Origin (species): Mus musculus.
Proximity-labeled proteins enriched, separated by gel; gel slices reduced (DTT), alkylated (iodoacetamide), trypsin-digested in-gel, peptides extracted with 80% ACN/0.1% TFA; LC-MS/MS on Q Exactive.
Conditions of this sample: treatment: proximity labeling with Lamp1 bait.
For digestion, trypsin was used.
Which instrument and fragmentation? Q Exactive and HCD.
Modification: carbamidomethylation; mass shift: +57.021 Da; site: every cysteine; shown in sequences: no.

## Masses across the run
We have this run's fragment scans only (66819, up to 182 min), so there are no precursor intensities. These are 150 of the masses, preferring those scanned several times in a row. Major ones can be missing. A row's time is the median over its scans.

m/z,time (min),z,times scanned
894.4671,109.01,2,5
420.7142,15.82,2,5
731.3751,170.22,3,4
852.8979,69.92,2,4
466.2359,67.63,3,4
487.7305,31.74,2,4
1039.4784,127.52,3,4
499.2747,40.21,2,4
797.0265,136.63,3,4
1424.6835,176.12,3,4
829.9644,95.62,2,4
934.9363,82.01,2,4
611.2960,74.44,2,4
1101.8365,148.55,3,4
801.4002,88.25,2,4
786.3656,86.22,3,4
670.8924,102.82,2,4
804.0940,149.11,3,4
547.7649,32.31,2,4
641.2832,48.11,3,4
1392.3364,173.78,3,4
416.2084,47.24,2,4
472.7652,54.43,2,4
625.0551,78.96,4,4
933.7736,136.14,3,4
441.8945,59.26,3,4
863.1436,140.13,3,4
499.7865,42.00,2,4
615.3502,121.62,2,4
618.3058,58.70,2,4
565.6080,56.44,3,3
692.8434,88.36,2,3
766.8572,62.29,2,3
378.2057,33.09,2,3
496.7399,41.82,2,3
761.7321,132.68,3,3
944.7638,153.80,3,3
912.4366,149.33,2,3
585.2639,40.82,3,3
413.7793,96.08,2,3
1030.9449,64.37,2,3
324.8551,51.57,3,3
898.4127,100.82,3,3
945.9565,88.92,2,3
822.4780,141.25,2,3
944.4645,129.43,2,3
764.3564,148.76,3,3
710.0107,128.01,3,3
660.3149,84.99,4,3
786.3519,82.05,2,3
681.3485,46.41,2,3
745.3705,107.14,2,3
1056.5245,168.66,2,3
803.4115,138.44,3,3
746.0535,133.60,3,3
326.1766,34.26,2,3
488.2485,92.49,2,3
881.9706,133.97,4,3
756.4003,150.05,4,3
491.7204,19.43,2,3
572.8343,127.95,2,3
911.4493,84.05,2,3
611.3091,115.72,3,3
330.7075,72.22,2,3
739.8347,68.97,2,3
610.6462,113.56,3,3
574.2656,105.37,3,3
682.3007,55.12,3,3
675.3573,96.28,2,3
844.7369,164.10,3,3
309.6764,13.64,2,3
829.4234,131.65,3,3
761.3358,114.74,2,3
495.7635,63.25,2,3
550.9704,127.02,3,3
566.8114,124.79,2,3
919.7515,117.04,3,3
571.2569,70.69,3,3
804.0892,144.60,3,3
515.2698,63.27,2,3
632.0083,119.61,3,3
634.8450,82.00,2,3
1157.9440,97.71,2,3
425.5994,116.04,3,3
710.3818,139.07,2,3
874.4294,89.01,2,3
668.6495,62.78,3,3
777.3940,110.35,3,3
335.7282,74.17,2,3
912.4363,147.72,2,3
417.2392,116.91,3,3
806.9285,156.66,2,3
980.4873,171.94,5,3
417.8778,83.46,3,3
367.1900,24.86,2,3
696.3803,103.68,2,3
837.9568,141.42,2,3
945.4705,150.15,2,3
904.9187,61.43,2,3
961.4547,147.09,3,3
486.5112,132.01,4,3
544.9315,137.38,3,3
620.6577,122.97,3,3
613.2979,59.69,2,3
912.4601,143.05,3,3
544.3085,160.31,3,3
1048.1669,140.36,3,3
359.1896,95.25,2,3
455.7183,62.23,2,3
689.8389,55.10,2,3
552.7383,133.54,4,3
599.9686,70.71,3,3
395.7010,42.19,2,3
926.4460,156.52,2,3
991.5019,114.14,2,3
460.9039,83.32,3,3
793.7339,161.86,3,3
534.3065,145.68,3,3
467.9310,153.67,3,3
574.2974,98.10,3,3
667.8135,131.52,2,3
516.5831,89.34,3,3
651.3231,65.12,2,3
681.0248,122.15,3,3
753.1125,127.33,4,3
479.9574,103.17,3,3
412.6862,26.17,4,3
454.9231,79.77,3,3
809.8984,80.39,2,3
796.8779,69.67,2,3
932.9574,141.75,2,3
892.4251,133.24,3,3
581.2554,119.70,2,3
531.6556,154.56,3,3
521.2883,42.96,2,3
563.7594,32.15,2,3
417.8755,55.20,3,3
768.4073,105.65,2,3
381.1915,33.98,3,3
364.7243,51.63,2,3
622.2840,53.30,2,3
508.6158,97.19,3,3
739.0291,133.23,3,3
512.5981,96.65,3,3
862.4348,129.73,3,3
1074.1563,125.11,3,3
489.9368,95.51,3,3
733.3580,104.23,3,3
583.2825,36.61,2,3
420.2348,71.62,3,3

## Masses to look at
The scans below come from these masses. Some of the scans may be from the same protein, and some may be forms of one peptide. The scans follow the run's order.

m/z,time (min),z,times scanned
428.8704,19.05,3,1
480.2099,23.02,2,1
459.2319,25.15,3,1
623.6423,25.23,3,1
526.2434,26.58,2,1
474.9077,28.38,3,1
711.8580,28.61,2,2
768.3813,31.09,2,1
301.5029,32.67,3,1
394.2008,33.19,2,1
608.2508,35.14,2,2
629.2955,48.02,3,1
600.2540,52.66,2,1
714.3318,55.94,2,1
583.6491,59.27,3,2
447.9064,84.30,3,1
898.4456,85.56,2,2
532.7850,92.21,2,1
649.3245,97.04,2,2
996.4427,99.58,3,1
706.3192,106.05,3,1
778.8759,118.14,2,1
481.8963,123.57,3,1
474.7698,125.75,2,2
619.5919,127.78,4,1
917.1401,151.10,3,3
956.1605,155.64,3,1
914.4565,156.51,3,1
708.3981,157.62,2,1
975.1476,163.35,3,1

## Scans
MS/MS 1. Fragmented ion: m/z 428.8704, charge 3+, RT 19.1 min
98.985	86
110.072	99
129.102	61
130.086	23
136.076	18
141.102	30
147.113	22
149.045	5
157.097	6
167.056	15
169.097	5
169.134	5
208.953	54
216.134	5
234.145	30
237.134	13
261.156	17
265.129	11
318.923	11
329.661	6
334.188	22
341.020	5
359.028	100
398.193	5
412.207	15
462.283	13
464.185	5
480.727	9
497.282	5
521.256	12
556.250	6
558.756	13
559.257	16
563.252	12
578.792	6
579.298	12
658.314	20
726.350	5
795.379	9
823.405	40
Best candidate: APSAYHHASESK
Certainty: secure
Fragment matches: H immonium at 110.072 | y1-H2O at 129.102 | y2 at 234.145 | a2 at 141.102 | y1-NH3 at 130.086 | y1 at 147.113 | y6 at 658.314 | Y immonium at 136.076 | y10^2+ isotope at 559.257 | y10^2+ at 558.756 | y5 at 521.256 | y7 at 795.379 | int. PSAYH at 556.250 | y6^2+ at 329.661 | b2 at 169.097 | y7^2+ at 398.193 | y2-H2O at 216.134
Looks chimeric with: KPVHPNDHVNK, charge 3, m/z 428.90; its peaks: y2 at 261.156 | b4 at 462.283 | y4 at 497.282 | y6 at 726.350 | y7 at 823.405

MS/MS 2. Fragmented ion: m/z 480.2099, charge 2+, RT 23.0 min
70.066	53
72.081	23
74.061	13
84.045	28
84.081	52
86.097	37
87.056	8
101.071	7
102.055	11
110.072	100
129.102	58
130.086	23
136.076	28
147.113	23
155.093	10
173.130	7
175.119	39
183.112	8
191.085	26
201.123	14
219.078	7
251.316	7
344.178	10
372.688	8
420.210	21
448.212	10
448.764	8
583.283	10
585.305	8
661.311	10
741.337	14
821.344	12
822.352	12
Best candidate: M[Oxidation]ASAYSGEK
Certainty: secure
Fragment matches: y1-H2O at 129.102 | K-NH3 immonium at 84.081 | Y immonium at 136.076 | E-H2O immonium at 84.045 | a2 at 191.085 | y1 at 147.113 | y1-NH3 at 130.086 | y4 at 420.210 | y7 at 741.337 | E immonium at 102.055 | precursor-CH4SO^2+ at 448.212 | y5 at 583.283 | b2 at 219.078

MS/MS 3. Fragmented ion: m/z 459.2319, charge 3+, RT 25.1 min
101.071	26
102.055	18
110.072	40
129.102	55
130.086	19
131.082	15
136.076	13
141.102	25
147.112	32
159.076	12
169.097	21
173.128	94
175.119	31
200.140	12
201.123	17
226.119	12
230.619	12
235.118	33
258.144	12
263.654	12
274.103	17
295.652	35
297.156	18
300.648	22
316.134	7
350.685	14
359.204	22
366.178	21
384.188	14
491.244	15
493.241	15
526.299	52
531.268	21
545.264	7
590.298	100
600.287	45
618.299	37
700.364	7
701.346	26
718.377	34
Best candidate: PHPQASPAPAM[Oxidation]QK
Certainty: secure
Fragment matches: y5 at 590.298 | y1-H2O at 129.102 | y5-CH4SO at 526.299 | b6-H2O at 600.287 | H immonium at 110.072 | b6 at 618.299 | y5^2+ at 295.652 | b2 at 235.118 | y1 at 147.112 | Q immonium at 101.071 | int. PA-CO at 141.102 | b6-H2O^2+ at 300.648 | b5 at 531.268 | int. PA at 169.097 | y1-NH3 at 130.086 | int. PQA at 297.156 | int. AS-CO at 131.082 | y4 at 493.241 | int. PQAS at 384.188 | y5-CH4SO^2+ at 263.654 | int. PQ at 226.119 | int. AS at 159.076 | y2-NH3 at 258.144 | b4^2+ at 230.619 | int. PAM[Oxidation] at 316.134

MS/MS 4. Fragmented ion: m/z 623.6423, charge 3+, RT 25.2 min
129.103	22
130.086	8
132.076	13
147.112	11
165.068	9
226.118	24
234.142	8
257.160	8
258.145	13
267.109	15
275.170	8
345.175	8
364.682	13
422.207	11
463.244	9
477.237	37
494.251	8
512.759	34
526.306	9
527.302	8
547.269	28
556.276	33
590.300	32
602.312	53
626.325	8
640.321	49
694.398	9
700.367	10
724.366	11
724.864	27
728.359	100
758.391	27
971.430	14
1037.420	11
Compared with scan 3, this peptide measures about 493.23 Da heavier. Recurring here: that scan's y1 and y5. Moved by the same mass, divided by the ion's charge: scan 3's b2 to 728.359 (b6 here), b4^2+ to 477.237 (b8^2+ here).
Best candidate: HEARPHPQASPAPAM[Oxidation]QK
Certainty: secure
Fragment matches: b6 at 728.359 | precursor-CH4SO^3+ at 602.312 | b12^2+ at 640.321 | b8^2+ at 477.237 | b9^2+ at 512.759 | b10^2+ at 556.276 | y5 at 590.300 | b10-H2O^2+ at 547.269 | y7 at 758.391 | int. PQ at 226.118 | y1-H2O at 129.103 | b2 at 267.109 | y2-NH3 at 258.145 | b6^2+ at 364.682 | b14^2+ at 724.366 | y1 at 147.112 | y3 at 422.207 | a6 at 700.367 | y2-H2O at 257.160 | b4 at 494.251 | y2 at 275.170 | y1-NH3 at 130.086

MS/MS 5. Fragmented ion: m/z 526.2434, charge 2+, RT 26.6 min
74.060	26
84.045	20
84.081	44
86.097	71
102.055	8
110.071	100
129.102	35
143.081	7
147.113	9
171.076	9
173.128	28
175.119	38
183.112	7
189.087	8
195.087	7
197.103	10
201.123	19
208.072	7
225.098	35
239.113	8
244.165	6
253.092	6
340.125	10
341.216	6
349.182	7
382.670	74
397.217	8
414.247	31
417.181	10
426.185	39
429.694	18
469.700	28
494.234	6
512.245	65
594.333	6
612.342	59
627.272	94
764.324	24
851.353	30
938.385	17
Best candidate: LSSHDYSSR
Certainty: secure
Fragment matches: H immonium at 110.071 | y5 at 627.272 | y6^2+ at 382.670 | L/I immonium at 86.097 | y4 at 512.245 | y7^2+ at 426.185 | y1 at 175.119 | int. SH at 225.098 | a2 at 173.128 | y8^2+ at 469.700 | y6 at 764.324 | b2 at 201.123 | y8 at 938.385 | int. SH-CO at 197.103 | y7-H2O^2+ at 417.181 | int. SHD at 340.125 | b2-H2O at 183.112 | y3 at 349.182 | y4-H2O at 494.234 | int. HD at 253.092

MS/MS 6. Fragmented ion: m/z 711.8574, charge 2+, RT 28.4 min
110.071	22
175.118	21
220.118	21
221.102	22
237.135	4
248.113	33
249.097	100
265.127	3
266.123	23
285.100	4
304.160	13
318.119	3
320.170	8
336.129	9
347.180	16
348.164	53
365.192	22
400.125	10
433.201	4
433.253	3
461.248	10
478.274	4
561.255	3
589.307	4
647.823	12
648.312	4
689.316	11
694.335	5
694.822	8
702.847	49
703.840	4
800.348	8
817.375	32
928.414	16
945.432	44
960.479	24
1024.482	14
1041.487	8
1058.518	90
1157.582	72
Best candidate: QHVLQQQQEER
Certainty: secure
Fragment matches: b2-NH3 at 249.097 | y8 at 1058.518 | y9 at 1157.582 | b3-NH3 at 348.164 | precursor-H2O^2+ at 702.847 | y7 at 945.432 | b2-H2O at 248.113 | y6 at 817.375 | b2 at 266.123 | H immonium at 110.071 | b3 at 365.192 | y1 at 175.118 | y7-NH3 at 928.414 | b3-H2O at 347.180 | y2 at 304.160 | y10^2+ at 647.823 | y5 at 689.316 | b4-NH3 at 461.248 | y6-NH3 at 800.348 | y8-NH3 at 1041.487 | y3 at 433.201 | b4 at 478.274 | b5-NH3 at 589.307 | int. HV at 237.135 | y4 at 561.255

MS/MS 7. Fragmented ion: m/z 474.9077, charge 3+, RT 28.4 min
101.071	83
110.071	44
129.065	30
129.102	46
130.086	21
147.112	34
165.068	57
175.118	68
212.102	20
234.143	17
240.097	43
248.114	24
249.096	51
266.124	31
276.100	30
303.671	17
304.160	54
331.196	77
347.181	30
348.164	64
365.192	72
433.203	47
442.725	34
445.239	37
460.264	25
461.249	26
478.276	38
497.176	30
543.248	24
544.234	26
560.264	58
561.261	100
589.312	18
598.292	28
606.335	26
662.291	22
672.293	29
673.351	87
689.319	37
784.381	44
The same neutral mass as scan 6, in a different charge state and at about the same time. Recurring here: that scan's b2, b3, b4, y1, y2, y3, y4 and y5.
Best candidate: QHVLQQQQEER
Certainty: secure
Fragment matches: y4 at 561.261 | a1 at 101.071 | b3 at 365.192 | y1 at 175.118 | b3-NH3 at 348.164 | y2 at 304.160 | b2-NH3 at 249.096 | y3 at 433.203 | H immonium at 110.071 | b4 at 478.276 | y5 at 689.319 | b2 at 266.124 | b3-H2O at 347.181 | y5-NH3 at 672.293 | b5 at 606.335 | y4-NH3 at 544.234 | b4-NH3 at 461.249 | b4-H2O at 460.264 | b2-H2O at 248.114 | y4-H2O at 543.248 | b5-NH3 at 589.312 | b5^2+ at 303.671
Looks chimeric with: M[Oxidation]QLDNPSK, charge 2, m/z 474.73; its peaks: y1 at 147.112 | y2 at 234.143 | b2 at 276.100 | y3 at 331.196 | y4 at 445.239 | y5 at 560.264 | y6 at 673.351

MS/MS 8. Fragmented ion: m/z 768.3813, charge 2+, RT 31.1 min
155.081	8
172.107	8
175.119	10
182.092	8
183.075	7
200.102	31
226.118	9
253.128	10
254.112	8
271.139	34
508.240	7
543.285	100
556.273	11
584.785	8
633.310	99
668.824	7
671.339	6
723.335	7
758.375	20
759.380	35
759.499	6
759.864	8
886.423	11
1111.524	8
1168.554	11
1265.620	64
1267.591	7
Best candidate: QAAPGPQQSQPPSSR
Certainty: secure
Fragment matches: y5 at 543.285 | y12^2+ at 633.310 | y12 at 1265.620 | precursor-H2O^2+ at 759.380 | b3 at 271.139 | b2 at 200.102 | y7 at 758.375 | y8 at 886.423 | y10^2+ at 556.273 | y11 at 1168.554 | b3-H2O at 253.128 | y1 at 175.119 | int. PQ at 226.118 | y10 at 1111.524 | b3-NH3 at 254.112 | precursor-NH3^2+ at 759.864 | int. PG at 155.081 | y11^2+ at 584.785 | a2 at 172.107 | b2-H2O at 182.092 | y13^2+ at 668.824 | b2-NH3 at 183.075 | y6 at 671.339

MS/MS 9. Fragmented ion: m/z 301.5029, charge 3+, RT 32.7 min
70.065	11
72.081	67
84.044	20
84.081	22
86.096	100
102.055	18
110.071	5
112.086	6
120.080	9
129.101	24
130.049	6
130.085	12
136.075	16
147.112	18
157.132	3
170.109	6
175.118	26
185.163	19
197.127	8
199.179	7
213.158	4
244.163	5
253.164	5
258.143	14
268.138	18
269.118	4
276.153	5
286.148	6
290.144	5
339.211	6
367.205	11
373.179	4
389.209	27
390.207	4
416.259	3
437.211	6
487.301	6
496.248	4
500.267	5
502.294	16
Best candidate: ERVELEK
Certainty: probable
Fragment matches: L/I immonium at 86.096 | V immonium at 72.081 | y1-H2O at 129.101 | K-NH3 immonium at 84.081 | E-H2O immonium at 84.044 | b2-H2O at 268.138 | y1 at 147.112 | a1 at 102.055 | y2-H2O at 258.143 | y1-NH3 at 130.085 | b3-H2O at 367.205 | b2 at 286.148 | R-NH3 immonium at 112.086 | y4-H2O at 500.267 | y2 at 276.153 | b4-H2O at 496.248

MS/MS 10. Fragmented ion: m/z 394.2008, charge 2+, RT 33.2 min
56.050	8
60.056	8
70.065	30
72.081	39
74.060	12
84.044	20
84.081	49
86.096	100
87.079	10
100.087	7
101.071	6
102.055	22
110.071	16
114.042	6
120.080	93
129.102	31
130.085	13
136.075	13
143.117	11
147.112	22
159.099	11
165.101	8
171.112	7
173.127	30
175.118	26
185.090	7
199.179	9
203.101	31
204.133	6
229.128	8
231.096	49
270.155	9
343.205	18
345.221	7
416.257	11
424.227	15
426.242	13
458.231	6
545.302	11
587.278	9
Best candidate: ISEDPAR
Certainty: uncertain
Next best: SIEDPAR (outside chance)
More than one sequence is compatible with the scan.
Fragment matches under the best match: L/I immonium at 86.096 | P immonium at 70.065 | a2 at 173.127 | y1 at 175.118 | E immonium at 102.055 | E-H2O immonium at 84.044 | y3 at 343.205 | y5 at 587.278 | y2-NH3 at 229.128 | y4 at 458.231

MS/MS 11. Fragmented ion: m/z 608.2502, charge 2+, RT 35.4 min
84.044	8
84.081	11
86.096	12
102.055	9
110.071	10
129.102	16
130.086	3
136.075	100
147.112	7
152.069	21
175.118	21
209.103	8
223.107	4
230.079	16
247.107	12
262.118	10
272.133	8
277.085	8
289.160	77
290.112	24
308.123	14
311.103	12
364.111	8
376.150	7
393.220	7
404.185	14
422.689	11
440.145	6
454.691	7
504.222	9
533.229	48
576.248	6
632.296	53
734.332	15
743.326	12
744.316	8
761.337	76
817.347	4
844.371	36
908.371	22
Best candidate: GSYM[Oxidation]EVEDNR
Certainty: secure
Fragment matches: Y immonium at 136.075 | y2 at 289.160 | y6 at 761.337 | y5 at 632.296 | y4 at 533.229 | y7-CH4SO at 844.371 | b3-H2O at 290.112 | y7 at 908.371 | y1 at 175.118 | y3 at 404.185 | b3 at 308.123 | y6-H2O at 743.326 | int. YM[Oxidation] at 311.103 | y7-CH4SO^2+ at 422.689 | E immonium at 102.055 | int. M[Oxidation]E at 277.085 | E-H2O immonium at 84.044 | y6-NH3 at 744.316 | y2-NH3 at 272.133 | int. M[Oxidation]EV at 376.150 | y7^2+ at 454.691 | precursor-CH4SO^2+ at 576.248 | int. YM[Oxidation]E at 440.145

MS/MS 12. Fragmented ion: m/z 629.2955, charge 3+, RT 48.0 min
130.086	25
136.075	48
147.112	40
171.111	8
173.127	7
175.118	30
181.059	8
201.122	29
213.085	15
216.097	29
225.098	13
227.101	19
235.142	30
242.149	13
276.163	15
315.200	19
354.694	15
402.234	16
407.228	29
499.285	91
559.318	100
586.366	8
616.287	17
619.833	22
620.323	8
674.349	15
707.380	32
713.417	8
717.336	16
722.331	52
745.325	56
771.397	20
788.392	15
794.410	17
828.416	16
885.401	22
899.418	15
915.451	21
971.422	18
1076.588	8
Best candidate: LRDACEPESGPDPSTVR
Certainty: secure
Fragment matches: y5 at 559.318 | b6 at 745.325 | y1 at 175.118 | y9 at 915.451 | y7 at 771.397 | b8 at 971.422 | b5 at 616.287 | y8 at 828.416 | a6 at 717.336 | y6 at 674.349
Looks chimeric with: SQQQLHSPALSPAHSPAK, charge 3, m/z 628.66; its peaks: y1 at 147.112 | b2 at 216.097 | y3 at 315.200 | y4 at 402.234 | y7 at 707.380 | y8 at 794.410

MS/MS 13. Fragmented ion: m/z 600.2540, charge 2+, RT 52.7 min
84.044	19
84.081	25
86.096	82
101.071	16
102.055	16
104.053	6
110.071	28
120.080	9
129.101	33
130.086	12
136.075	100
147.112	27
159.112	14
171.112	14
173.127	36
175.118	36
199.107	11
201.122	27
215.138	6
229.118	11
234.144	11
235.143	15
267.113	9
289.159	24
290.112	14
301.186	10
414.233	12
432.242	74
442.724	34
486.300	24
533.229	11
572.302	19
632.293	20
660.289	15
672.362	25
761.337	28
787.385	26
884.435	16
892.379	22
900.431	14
Compared with scan 11, the neutral mass is about 15.99 Da lighter. Recurring here: scan 11's y1, y2, y4, y5 and y6. Moved by the same mass: that scan's y7 to 892.379.
Best candidate: GSYMEVEDNR
Certainty: secure
Fragment matches: Y immonium at 136.075 | y1 at 175.118 | y6 at 761.337 | y2 at 289.159 | y7 at 892.379 | y5 at 632.293 | E-H2O immonium at 84.044 | E immonium at 102.055 | b3-H2O at 290.112 | y4 at 533.229 | M immonium at 104.053
Looks chimeric with: LGSGPDGEPTIR, charge 2, m/z 599.81; its peaks: b2 at 171.112 | y4 at 486.300 | y6 at 672.362 | y7 at 787.385 | y8 at 884.435

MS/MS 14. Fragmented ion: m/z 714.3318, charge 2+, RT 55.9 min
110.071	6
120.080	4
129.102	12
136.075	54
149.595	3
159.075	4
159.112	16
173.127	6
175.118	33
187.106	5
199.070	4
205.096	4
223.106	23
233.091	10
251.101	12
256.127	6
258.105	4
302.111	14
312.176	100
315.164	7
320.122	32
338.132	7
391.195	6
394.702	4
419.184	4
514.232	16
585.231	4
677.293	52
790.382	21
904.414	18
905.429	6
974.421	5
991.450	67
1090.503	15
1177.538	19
Best candidate: YSSVSNIYSDHR
Certainty: secure
Fragment matches: y2 at 312.176 | y8 at 991.450 | Y immonium at 136.075 | y5 at 677.293 | y1 at 175.118 | b3-H2O at 320.122 | a2 at 223.106 | y6 at 790.382 | y10 at 1177.538 | y7 at 904.414 | y4 at 514.232 | int. SV-CO at 159.112 | y9 at 1090.503 | b2 at 251.101 | b2-H2O at 233.091 | b3 at 338.132 | int. SNI at 315.164 | int. NIY at 391.195 | H immonium at 110.071 | int. SV at 187.106 | y8-NH3 at 974.421 | b4-H2O at 419.184

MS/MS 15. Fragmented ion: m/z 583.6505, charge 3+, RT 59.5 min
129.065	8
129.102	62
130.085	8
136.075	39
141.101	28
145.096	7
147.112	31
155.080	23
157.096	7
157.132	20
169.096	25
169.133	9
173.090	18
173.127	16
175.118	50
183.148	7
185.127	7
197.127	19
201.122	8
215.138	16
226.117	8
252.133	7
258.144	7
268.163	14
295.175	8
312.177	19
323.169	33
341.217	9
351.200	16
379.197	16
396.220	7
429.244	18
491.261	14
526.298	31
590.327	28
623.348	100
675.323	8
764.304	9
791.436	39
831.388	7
Best candidate: EAPVAPAPGPAPAPPPGQK
Certainty: probable
Fragment matches: y6 at 623.348 | y1-H2O at 129.102 | y8 at 791.436 | int. PAPG at 323.169 | y1 at 147.112 | y5 at 526.298 | y6^2+ at 312.177 | y4 at 429.244 | a2 at 173.090 | b4-H2O at 379.197 | int. PAPGPA at 491.261 | int. APV at 268.163 | int. APG at 226.117 | y1-NH3 at 130.085 | y8^2+ at 396.220 | y2-NH3 at 258.144 | int. PGP at 252.133

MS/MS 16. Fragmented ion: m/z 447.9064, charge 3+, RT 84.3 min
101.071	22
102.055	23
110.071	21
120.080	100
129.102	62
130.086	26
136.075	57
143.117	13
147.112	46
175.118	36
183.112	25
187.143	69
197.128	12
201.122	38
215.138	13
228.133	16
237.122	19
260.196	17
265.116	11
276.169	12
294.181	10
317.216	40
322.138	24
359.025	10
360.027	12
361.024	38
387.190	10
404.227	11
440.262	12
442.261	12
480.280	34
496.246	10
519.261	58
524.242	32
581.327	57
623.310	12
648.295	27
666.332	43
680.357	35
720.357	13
Best candidate: KFQDEITYGLK
Certainty: secure
Fragment matches: F immonium at 120.080 | int. IT-CO at 187.143 | y1-H2O at 129.102 | Y immonium at 136.075 | y5 at 581.327 | y1 at 147.112 | y3 at 317.216 | y4 at 480.280 | b5 at 648.295 | y1-NH3 at 130.086 | int. TYG at 322.138 | E immonium at 102.055 | Q immonium at 101.071 | int. TY-CO at 237.122 | y2 at 260.196 | int. IT at 215.138 | int. IT-H2O at 197.128 | b2 at 276.169 | int. TY at 265.116 | b3 at 404.227

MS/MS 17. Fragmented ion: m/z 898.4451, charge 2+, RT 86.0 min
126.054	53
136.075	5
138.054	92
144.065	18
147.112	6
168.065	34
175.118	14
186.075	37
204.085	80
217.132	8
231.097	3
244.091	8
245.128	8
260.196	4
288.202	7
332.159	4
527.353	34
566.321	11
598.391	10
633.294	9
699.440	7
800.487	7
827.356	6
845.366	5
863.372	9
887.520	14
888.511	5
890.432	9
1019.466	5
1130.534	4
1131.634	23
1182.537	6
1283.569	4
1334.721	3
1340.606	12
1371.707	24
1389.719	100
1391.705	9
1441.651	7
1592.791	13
Best candidate: EEPFSTTAPAVIK plus O-linked sugar of composition HexNAc2 (+406.159 Da), site not determined
Certainty: probable
Fragment matches: Y0 at 1389.719 | HexNAc fragment oxonium at 138.054 | HexNAc oxonium at 204.085 | HexNAc-H2O oxonium at 186.075 | y5 at 527.353 | HexNAc-2H2O oxonium at 168.065 | y11 at 1131.634 | HexNAc fragment oxonium at 144.065 | y9 at 887.520 | Y1 at 1592.791 | y11^2+ at 566.321 | y6 at 598.391 | b8 at 863.372 | int. PF-CO at 217.132 | int. PF at 245.128 | y8 at 800.487 | y7 at 699.440 | y1 at 147.112 | b8-H2O at 845.366 | y2 at 260.196 | b11 at 1130.534 | int. PFS at 332.159 | a2 at 231.097

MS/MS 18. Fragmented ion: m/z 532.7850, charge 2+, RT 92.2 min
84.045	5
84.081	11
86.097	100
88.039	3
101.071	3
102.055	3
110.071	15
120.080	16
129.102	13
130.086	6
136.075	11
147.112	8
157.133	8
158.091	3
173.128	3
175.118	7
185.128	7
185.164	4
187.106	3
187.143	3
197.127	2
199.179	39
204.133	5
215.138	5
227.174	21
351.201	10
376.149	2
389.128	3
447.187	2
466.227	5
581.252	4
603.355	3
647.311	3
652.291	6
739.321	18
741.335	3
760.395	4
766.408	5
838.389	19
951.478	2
Best candidate: LLVSADDFGK
Certainty: secure
Fragment matches: L/I immonium at 86.097 | a2 at 199.179 | b2 at 227.174 | y8 at 838.389 | y7 at 739.321 | F immonium at 120.080 | y1-H2O at 129.102 | K-NH3 immonium at 84.081 | y3 at 351.201 | y1 at 147.112 | y6 at 652.291 | y1-NH3 at 130.086 | y2 at 204.133 | y4 at 466.227 | y5 at 581.252 | D immonium at 88.039 | int. SADD at 389.128 | y2-NH3 at 187.106 | y9 at 951.478

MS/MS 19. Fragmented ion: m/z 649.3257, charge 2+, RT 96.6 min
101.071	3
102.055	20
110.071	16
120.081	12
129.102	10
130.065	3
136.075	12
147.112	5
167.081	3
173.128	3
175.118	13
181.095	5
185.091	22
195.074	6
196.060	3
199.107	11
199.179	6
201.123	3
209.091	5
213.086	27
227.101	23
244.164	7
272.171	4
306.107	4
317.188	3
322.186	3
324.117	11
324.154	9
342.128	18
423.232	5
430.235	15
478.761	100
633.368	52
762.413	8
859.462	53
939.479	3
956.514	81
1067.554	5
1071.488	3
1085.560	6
Best candidate: DPEPPEPLTFR
Certainty: secure
Fragment matches: y8^2+ at 478.761 | y8 at 956.514 | y7 at 859.462 | y5 at 633.368 | b2 at 213.086 | int. PE at 227.101 | a2 at 185.091 | E immonium at 102.055 | b3 at 342.128 | y7^2+ at 430.235 | y1 at 175.118 | F immonium at 120.081 | b3-H2O at 324.117 | int. PE-CO at 199.107 | int. PEP at 324.154 | y6 at 762.413 | y9 at 1085.560 | b2-H2O at 195.074 | int. PE-H2O at 209.091 | y9-H2O at 1067.554 | y3 at 423.232 | y2 at 322.186 | y8-NH3 at 939.479 | y5^2+ at 317.188

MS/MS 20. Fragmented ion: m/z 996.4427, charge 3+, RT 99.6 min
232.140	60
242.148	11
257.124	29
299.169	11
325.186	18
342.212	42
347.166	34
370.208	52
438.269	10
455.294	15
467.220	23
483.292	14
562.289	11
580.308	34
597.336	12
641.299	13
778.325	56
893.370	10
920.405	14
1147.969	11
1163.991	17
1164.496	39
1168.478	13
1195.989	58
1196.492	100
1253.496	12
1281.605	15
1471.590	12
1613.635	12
Best candidate: LGAGALNPGSYASLEDTSDKM[Oxidation]DGTASDDGR
Certainty: probable
Fragment matches: y23^2+ isotope at 1196.492 | y2 at 232.140 | y23^2+ at 1195.989 | y8 at 778.325 | b5 at 370.208 | a5 at 342.212 | y23-CH4SO^2+ isotope at 1164.496 | b7-NH3 at 580.308 | y3 at 347.166 | int. GAGA at 257.124 | int. LNP at 325.186 | y23-CH4SO^2+ at 1163.991 | a6 at 455.294 | b6 at 483.292 | y11 at 1168.478 | b7 at 597.336 | y14 at 1471.590 | b3 at 242.148 | b4 at 299.169 | y9 at 893.370

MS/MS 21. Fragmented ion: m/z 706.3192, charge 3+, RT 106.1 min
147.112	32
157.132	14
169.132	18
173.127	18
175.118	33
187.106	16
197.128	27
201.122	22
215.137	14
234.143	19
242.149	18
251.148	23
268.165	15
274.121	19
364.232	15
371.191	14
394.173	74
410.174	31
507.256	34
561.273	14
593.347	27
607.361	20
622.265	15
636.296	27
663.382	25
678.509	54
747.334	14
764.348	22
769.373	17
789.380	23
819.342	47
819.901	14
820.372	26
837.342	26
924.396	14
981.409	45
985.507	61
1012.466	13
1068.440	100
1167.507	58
Best candidate: LCGSGFQSIVSGCQEICSK
Certainty: secure
Fragment matches: y9 at 1068.440 | y3 at 394.173 | y10 at 1167.507 | b8-H2O at 819.342 | y8 at 981.409 | y4 at 507.256 | y1 at 147.112 | y5 at 636.296 | int. SI at 201.122 | b2 at 274.121 | y2 at 234.143 | int. SI-CO at 173.127 | int. VS at 187.106 | b6 at 622.265 | int. QEI at 371.191 | y6-NH3 at 747.334

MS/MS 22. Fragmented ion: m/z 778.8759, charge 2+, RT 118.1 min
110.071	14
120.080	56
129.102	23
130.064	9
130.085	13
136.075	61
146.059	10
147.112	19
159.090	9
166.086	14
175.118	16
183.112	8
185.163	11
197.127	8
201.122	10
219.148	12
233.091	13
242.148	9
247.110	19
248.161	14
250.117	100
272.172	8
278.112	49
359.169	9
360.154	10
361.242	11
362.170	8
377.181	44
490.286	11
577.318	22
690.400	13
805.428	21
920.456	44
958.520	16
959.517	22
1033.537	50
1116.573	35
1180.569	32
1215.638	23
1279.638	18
Best candidate: NYVM[Oxidation]IDDISELTK
Certainty: secure
Fragment matches: a2 at 250.117 | Y immonium at 136.075 | y9 at 1033.537 | b2 at 278.112 | b3 at 377.181 | y8 at 920.456 | y10-CH4SO at 1116.573 | y10 at 1180.569 | y1-H2O at 129.102 | y11-CH4SO at 1215.638 | y5 at 577.318 | y7 at 805.428 | int. VM[Oxidation] at 247.110 | y1 at 147.112 | y11 at 1279.638 | y2 at 248.161 | y1-NH3 at 130.085 | y6 at 690.400 | y4 at 490.286 | y3 at 361.242 | int. IS at 201.122 | b3-NH3 at 360.154 | b3-H2O at 359.169 | int. IS-H2O at 183.112

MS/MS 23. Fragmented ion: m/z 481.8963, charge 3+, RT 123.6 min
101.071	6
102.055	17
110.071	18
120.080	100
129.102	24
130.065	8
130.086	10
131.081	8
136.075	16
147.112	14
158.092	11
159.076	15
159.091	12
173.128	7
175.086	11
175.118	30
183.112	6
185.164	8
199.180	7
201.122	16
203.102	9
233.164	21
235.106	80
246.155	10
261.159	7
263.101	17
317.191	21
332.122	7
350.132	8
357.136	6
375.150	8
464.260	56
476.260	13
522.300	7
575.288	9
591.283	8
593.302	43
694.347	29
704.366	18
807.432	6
Best candidate: DFSATDLTEFAAR
Certainty: secure
Fragment matches: F immonium at 120.080 | a2 at 235.106 | y4 at 464.260 | y5 at 593.302 | y1 at 175.118 | y6 at 694.347 | y3 at 317.191 | b2 at 263.101 | E immonium at 102.055 | int. SA at 159.076 | y1-NH3 at 158.092 | y2 at 246.155 | y5-H2O at 575.288 | int. SA-CO at 131.081 | int. SATD at 375.150 | b3 at 350.132 | b3-H2O at 332.122 | y7 at 807.432

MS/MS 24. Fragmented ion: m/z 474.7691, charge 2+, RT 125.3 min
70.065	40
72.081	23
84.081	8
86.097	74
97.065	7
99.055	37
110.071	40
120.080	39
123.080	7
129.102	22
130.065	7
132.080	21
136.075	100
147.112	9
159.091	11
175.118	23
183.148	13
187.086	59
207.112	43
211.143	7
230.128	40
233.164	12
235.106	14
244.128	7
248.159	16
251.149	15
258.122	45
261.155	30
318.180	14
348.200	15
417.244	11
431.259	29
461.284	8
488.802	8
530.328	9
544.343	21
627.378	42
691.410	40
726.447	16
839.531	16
Best candidate: AWFLGLNK
Certainty: secure
Fragment matches: L/I immonium at 86.097 | b2 at 258.122 | a2 at 230.128 | y6 at 691.410 | F immonium at 120.080 | y2 at 261.155 | y4 at 431.259 | y1-H2O at 129.102 | y5 at 544.343 | int. FLG at 318.180 | W immonium at 159.091 | y1 at 147.112 | K-NH3 immonium at 84.081 | y2-NH3 at 244.128
Looks chimeric with: YAPLHLVPLIER, charge 3, m/z 474.28; its peaks: y1 at 175.118 | b2 at 235.106 | y3 at 417.244 | y4 at 530.328 | y5 at 627.378 | y6 at 726.447 | y7 at 839.531

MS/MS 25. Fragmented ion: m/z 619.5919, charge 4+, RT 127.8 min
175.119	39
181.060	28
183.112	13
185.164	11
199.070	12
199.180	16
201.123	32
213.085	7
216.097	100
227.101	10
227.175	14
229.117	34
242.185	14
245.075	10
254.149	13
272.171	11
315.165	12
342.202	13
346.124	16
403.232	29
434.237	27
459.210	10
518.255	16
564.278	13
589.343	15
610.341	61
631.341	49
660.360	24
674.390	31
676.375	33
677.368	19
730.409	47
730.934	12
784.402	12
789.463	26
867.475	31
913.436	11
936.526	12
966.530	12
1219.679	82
Best candidate: SQVETEDLILKPGVVHVIDIDR
Certainty: secure
Fragment matches: b2 at 216.097 | y11 at 1219.679 | y11^2+ at 610.341 | y5 at 631.341 | y6 at 730.409 | y1 at 175.119 | int. VE at 229.117 | int. VE-CO at 201.123 | y7 at 867.475 | y12^2+ at 674.390 | y3 at 403.232 | y7^2+ at 434.237 | b12^2+ at 677.368 | int. TED at 346.124 | int. LI-CO at 199.180 | y4 at 518.255 | int. PGVVHV at 589.343 | int. LI at 227.175 | int. LK at 242.185 | int. PGV at 254.149 | int. DLI at 342.202 | y8 at 966.530 | y13^2+ at 730.934 | b2-NH3 at 199.070 | b3 at 315.165 | int. ED at 245.075 | int. VETE at 459.210

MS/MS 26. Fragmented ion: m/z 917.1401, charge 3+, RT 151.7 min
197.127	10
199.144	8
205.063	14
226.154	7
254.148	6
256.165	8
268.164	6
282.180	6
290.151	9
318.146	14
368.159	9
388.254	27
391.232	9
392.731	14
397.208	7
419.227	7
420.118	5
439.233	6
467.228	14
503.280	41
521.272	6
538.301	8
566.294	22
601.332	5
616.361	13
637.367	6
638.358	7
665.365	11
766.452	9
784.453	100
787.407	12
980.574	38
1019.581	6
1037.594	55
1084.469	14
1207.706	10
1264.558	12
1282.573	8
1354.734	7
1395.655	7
Best candidate: VVGYFVSGCDPTIM[Oxidation]GIGPVPAIN[Deamidated]GALK
Certainty: secure
Fragment matches: y8 at 784.453 | y11 at 1037.594 | y5 at 503.280 | y10 at 980.574 | y4 at 388.254 | b5 at 566.294 | int. IM[Oxidation]G at 318.146 | int. M[Oxidation]G at 205.063 | int. VGYF at 467.228 | y8^2+ at 392.731 | b10 at 1084.469 | y6 at 616.361 | b12-H2O at 1264.558 | b6 at 665.365 | y13 at 1207.706 | int. PV at 197.127 | int. GYF at 368.159 | a4 at 391.232 | b3 at 256.165 | b12 at 1282.573 | b2 at 199.144 | a5 at 538.301 | int. PAIN[Deamidated] at 397.208 | b4 at 419.227 | y14 at 1354.734 | b13 at 1395.655 | a6 at 637.367 | int. IGP at 268.164 | int. PAI at 282.180 | int. GPV at 254.148 | int. SGCD at 420.118

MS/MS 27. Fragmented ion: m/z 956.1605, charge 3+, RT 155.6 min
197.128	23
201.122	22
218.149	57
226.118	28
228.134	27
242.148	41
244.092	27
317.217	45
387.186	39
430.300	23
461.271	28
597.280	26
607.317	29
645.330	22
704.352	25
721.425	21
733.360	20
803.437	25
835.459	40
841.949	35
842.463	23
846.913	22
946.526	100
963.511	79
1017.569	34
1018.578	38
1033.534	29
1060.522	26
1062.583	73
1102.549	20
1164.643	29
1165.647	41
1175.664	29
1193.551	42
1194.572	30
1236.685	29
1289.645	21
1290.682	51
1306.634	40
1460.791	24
Best candidate: AGLSLKDM[Oxidation]DLIDVNEAFAPQFLSVQK picked at isotope +1
Certainty: favoured
Next best: AGLSLKDM[Oxidation]DLIDVN[Deamidated]EAFAPQFLSVQK (outside chance)
The extra dalton could be deamidation or an isotope peak.
Fragment matches under the best match: y8 at 946.526 | y10 isotope at 1165.647 | b3 at 242.148 | y9 isotope at 1018.578 | y9 at 1017.569 | b22-NH3^2+ at 1194.572 | y10 at 1164.643 | y4 at 461.271 | b10 at 1060.522 | y6 at 721.425

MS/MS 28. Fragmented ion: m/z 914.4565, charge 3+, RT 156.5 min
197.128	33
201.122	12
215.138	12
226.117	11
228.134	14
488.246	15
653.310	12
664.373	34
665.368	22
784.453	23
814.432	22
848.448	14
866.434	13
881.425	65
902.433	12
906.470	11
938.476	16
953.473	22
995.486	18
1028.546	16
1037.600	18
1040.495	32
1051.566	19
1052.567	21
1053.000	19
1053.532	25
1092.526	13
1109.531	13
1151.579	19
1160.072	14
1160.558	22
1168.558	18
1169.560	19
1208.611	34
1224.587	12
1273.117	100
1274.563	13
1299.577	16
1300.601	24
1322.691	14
Best candidate: unidentified

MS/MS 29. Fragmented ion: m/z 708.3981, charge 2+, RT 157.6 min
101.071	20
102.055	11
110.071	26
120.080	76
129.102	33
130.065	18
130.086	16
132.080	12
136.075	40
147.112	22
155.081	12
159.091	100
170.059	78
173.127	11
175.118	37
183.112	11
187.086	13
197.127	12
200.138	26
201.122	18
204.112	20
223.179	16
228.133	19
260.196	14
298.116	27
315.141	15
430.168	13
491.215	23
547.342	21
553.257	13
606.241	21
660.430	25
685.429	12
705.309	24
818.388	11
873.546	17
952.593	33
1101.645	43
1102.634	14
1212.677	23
Best candidate: WQDLNVISSLLK
Certainty: secure
Fragment matches: W immonium at 159.091 | y10 at 1101.645 | y1-H2O at 129.102 | b2-NH3 at 298.116 | y6 at 660.430 | y11-NH3 at 1212.677 | y1 at 147.112 | y5 at 547.342 | Q immonium at 101.071 | y8 at 873.546 | y1-NH3 at 130.086 | b2 at 315.141 | y2 at 260.196 | b3 at 430.168

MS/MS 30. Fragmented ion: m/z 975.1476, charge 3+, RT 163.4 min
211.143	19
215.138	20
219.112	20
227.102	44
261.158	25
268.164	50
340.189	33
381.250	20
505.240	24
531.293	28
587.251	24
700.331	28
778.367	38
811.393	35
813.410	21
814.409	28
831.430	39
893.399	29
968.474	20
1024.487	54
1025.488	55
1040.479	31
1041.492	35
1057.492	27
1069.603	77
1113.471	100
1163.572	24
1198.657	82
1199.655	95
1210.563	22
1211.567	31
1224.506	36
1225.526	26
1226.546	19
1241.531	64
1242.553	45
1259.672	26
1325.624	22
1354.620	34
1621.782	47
Best candidate: ETLNM[Oxidation]LLPEIMPGLIQGYDNSESSVR picked at isotope +1
Certainty: probable
Fragment matches: y10 at 1113.471 | y11 at 1241.531 | int. PGL at 268.164 | y15 at 1621.782 | b7 at 831.430 | y7 at 778.367 | y11-NH3 at 1224.506 | y15^2+ at 811.393 | y12 at 1354.620 | int. LPE at 340.189 | b9-NH3 at 1040.479 | y8 at 893.399 | b6-H2O at 700.331 | b7-NH3 at 814.409 | b5-H2O at 587.251 | b7-H2O at 813.410 | int. PGLI at 381.250

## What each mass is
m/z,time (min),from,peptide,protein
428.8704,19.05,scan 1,APSAYHHASESK,Bsn
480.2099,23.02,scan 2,M[Oxidation]ASAYSGEK,Bsn
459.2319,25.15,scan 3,PHPQASPAPAM[Oxidation]QK,Bsn
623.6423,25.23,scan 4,HEARPHPQASPAPAM[Oxidation]QK,Bsn
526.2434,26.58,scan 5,LSSHDYSSR,Bsn
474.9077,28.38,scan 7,QHVLQQQQEER,Bsn
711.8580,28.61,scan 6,QHVLQQQQEER,Bsn
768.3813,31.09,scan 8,QAAPGPQQSQPPSSR,Bsn
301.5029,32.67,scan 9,ERVELEK,Bsn
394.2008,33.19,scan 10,ISEDPAR (only a guess),-
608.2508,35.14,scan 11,GSYM[Oxidation]EVEDNR,Aqp4
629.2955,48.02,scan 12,LRDACEPESGPDPSTVR,Bsn
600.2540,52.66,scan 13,GSYMEVEDNR,Aqp4
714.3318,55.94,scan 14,YSSVSNIYSDHR,Bsn
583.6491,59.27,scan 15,EAPVAPAPGPAPAPPPGQK,Bsn
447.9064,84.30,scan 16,KFQDEITYGLK,Bsn
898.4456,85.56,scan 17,"EEPFSTTAPAVIK and O-linked sugar of composition HexNAc2 (+406.159 Da), position not fixed by the fragments",Bsn
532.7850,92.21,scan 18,LLVSADDFGK,Eml2
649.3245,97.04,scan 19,DPEPPEPLTFR,Bsn
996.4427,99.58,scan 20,LGAGALNPGSYASLEDTSDKM[Oxidation]DGTASDDGR,Clasp2
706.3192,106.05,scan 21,LCGSGFQSIVSGCQEICSK,Acaa2
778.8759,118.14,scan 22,NYVM[Oxidation]IDDISELTK,Bsn
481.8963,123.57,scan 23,DFSATDLTEFAAR,Acaa2
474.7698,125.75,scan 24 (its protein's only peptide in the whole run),AWFLGLNK,Fgf14 (or a close relative) (rests on one peptide)
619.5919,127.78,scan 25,SQVETEDLILKPGVVHVIDIDR,Aqp4
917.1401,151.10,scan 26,VVGYFVSGCDPTIM[Oxidation]GIGPVPAIN[Deamidated]GALK,Acaa2
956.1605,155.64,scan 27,AGLSLKDM[Oxidation]DLIDVNEAFAPQFLSVQK picked at isotope +1 (uncertain),Acaa2
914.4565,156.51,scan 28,unknown,-
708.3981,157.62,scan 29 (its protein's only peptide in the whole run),WQDLNVISSLLK,Arhgap23 (rests on one peptide)
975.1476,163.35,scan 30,ETLNM[Oxidation]LLPEIMPGLIQGYDNSESSVR picked at isotope +1,Clasp2

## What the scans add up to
- Scans 1, 2, 3, 4, 5, 6, 7, 8, 9, 12, 14, 15, 16, 17, 19 and 22: 15 peptides of Protein bassoon (Bsn, O88737). These scans cover residues 1951-1961, 2066-2077, 2312-2343, 2386-2392, 2432-2442, 2570-2586, 3239-3251, 3412-3422, 3455-3472, 3686-3702, 3720-3731 and 3760-3774 of its 3942 residues.
- Scans 11, 13 and 25: 2 peptides of Aquaporin-4 (Aqp4, P55088). These scans cover residues 275-306 of its 323 residues.
- Scans 20 and 30: 2 peptides of CLIP-associating protein 2 (Clasp2, Q8BRT1). These scans cover residues 401-430 and 1204-1229 of its 1286 residues.
- Scans 21, 23, 26 and 27: 4 peptides of 3-ketoacyl-CoA thiolase, mitochondrial (Acaa2, Q8BWT1). These scans cover residues 26-38, 91-109, 279-305 and 307-332 of its 397 residues.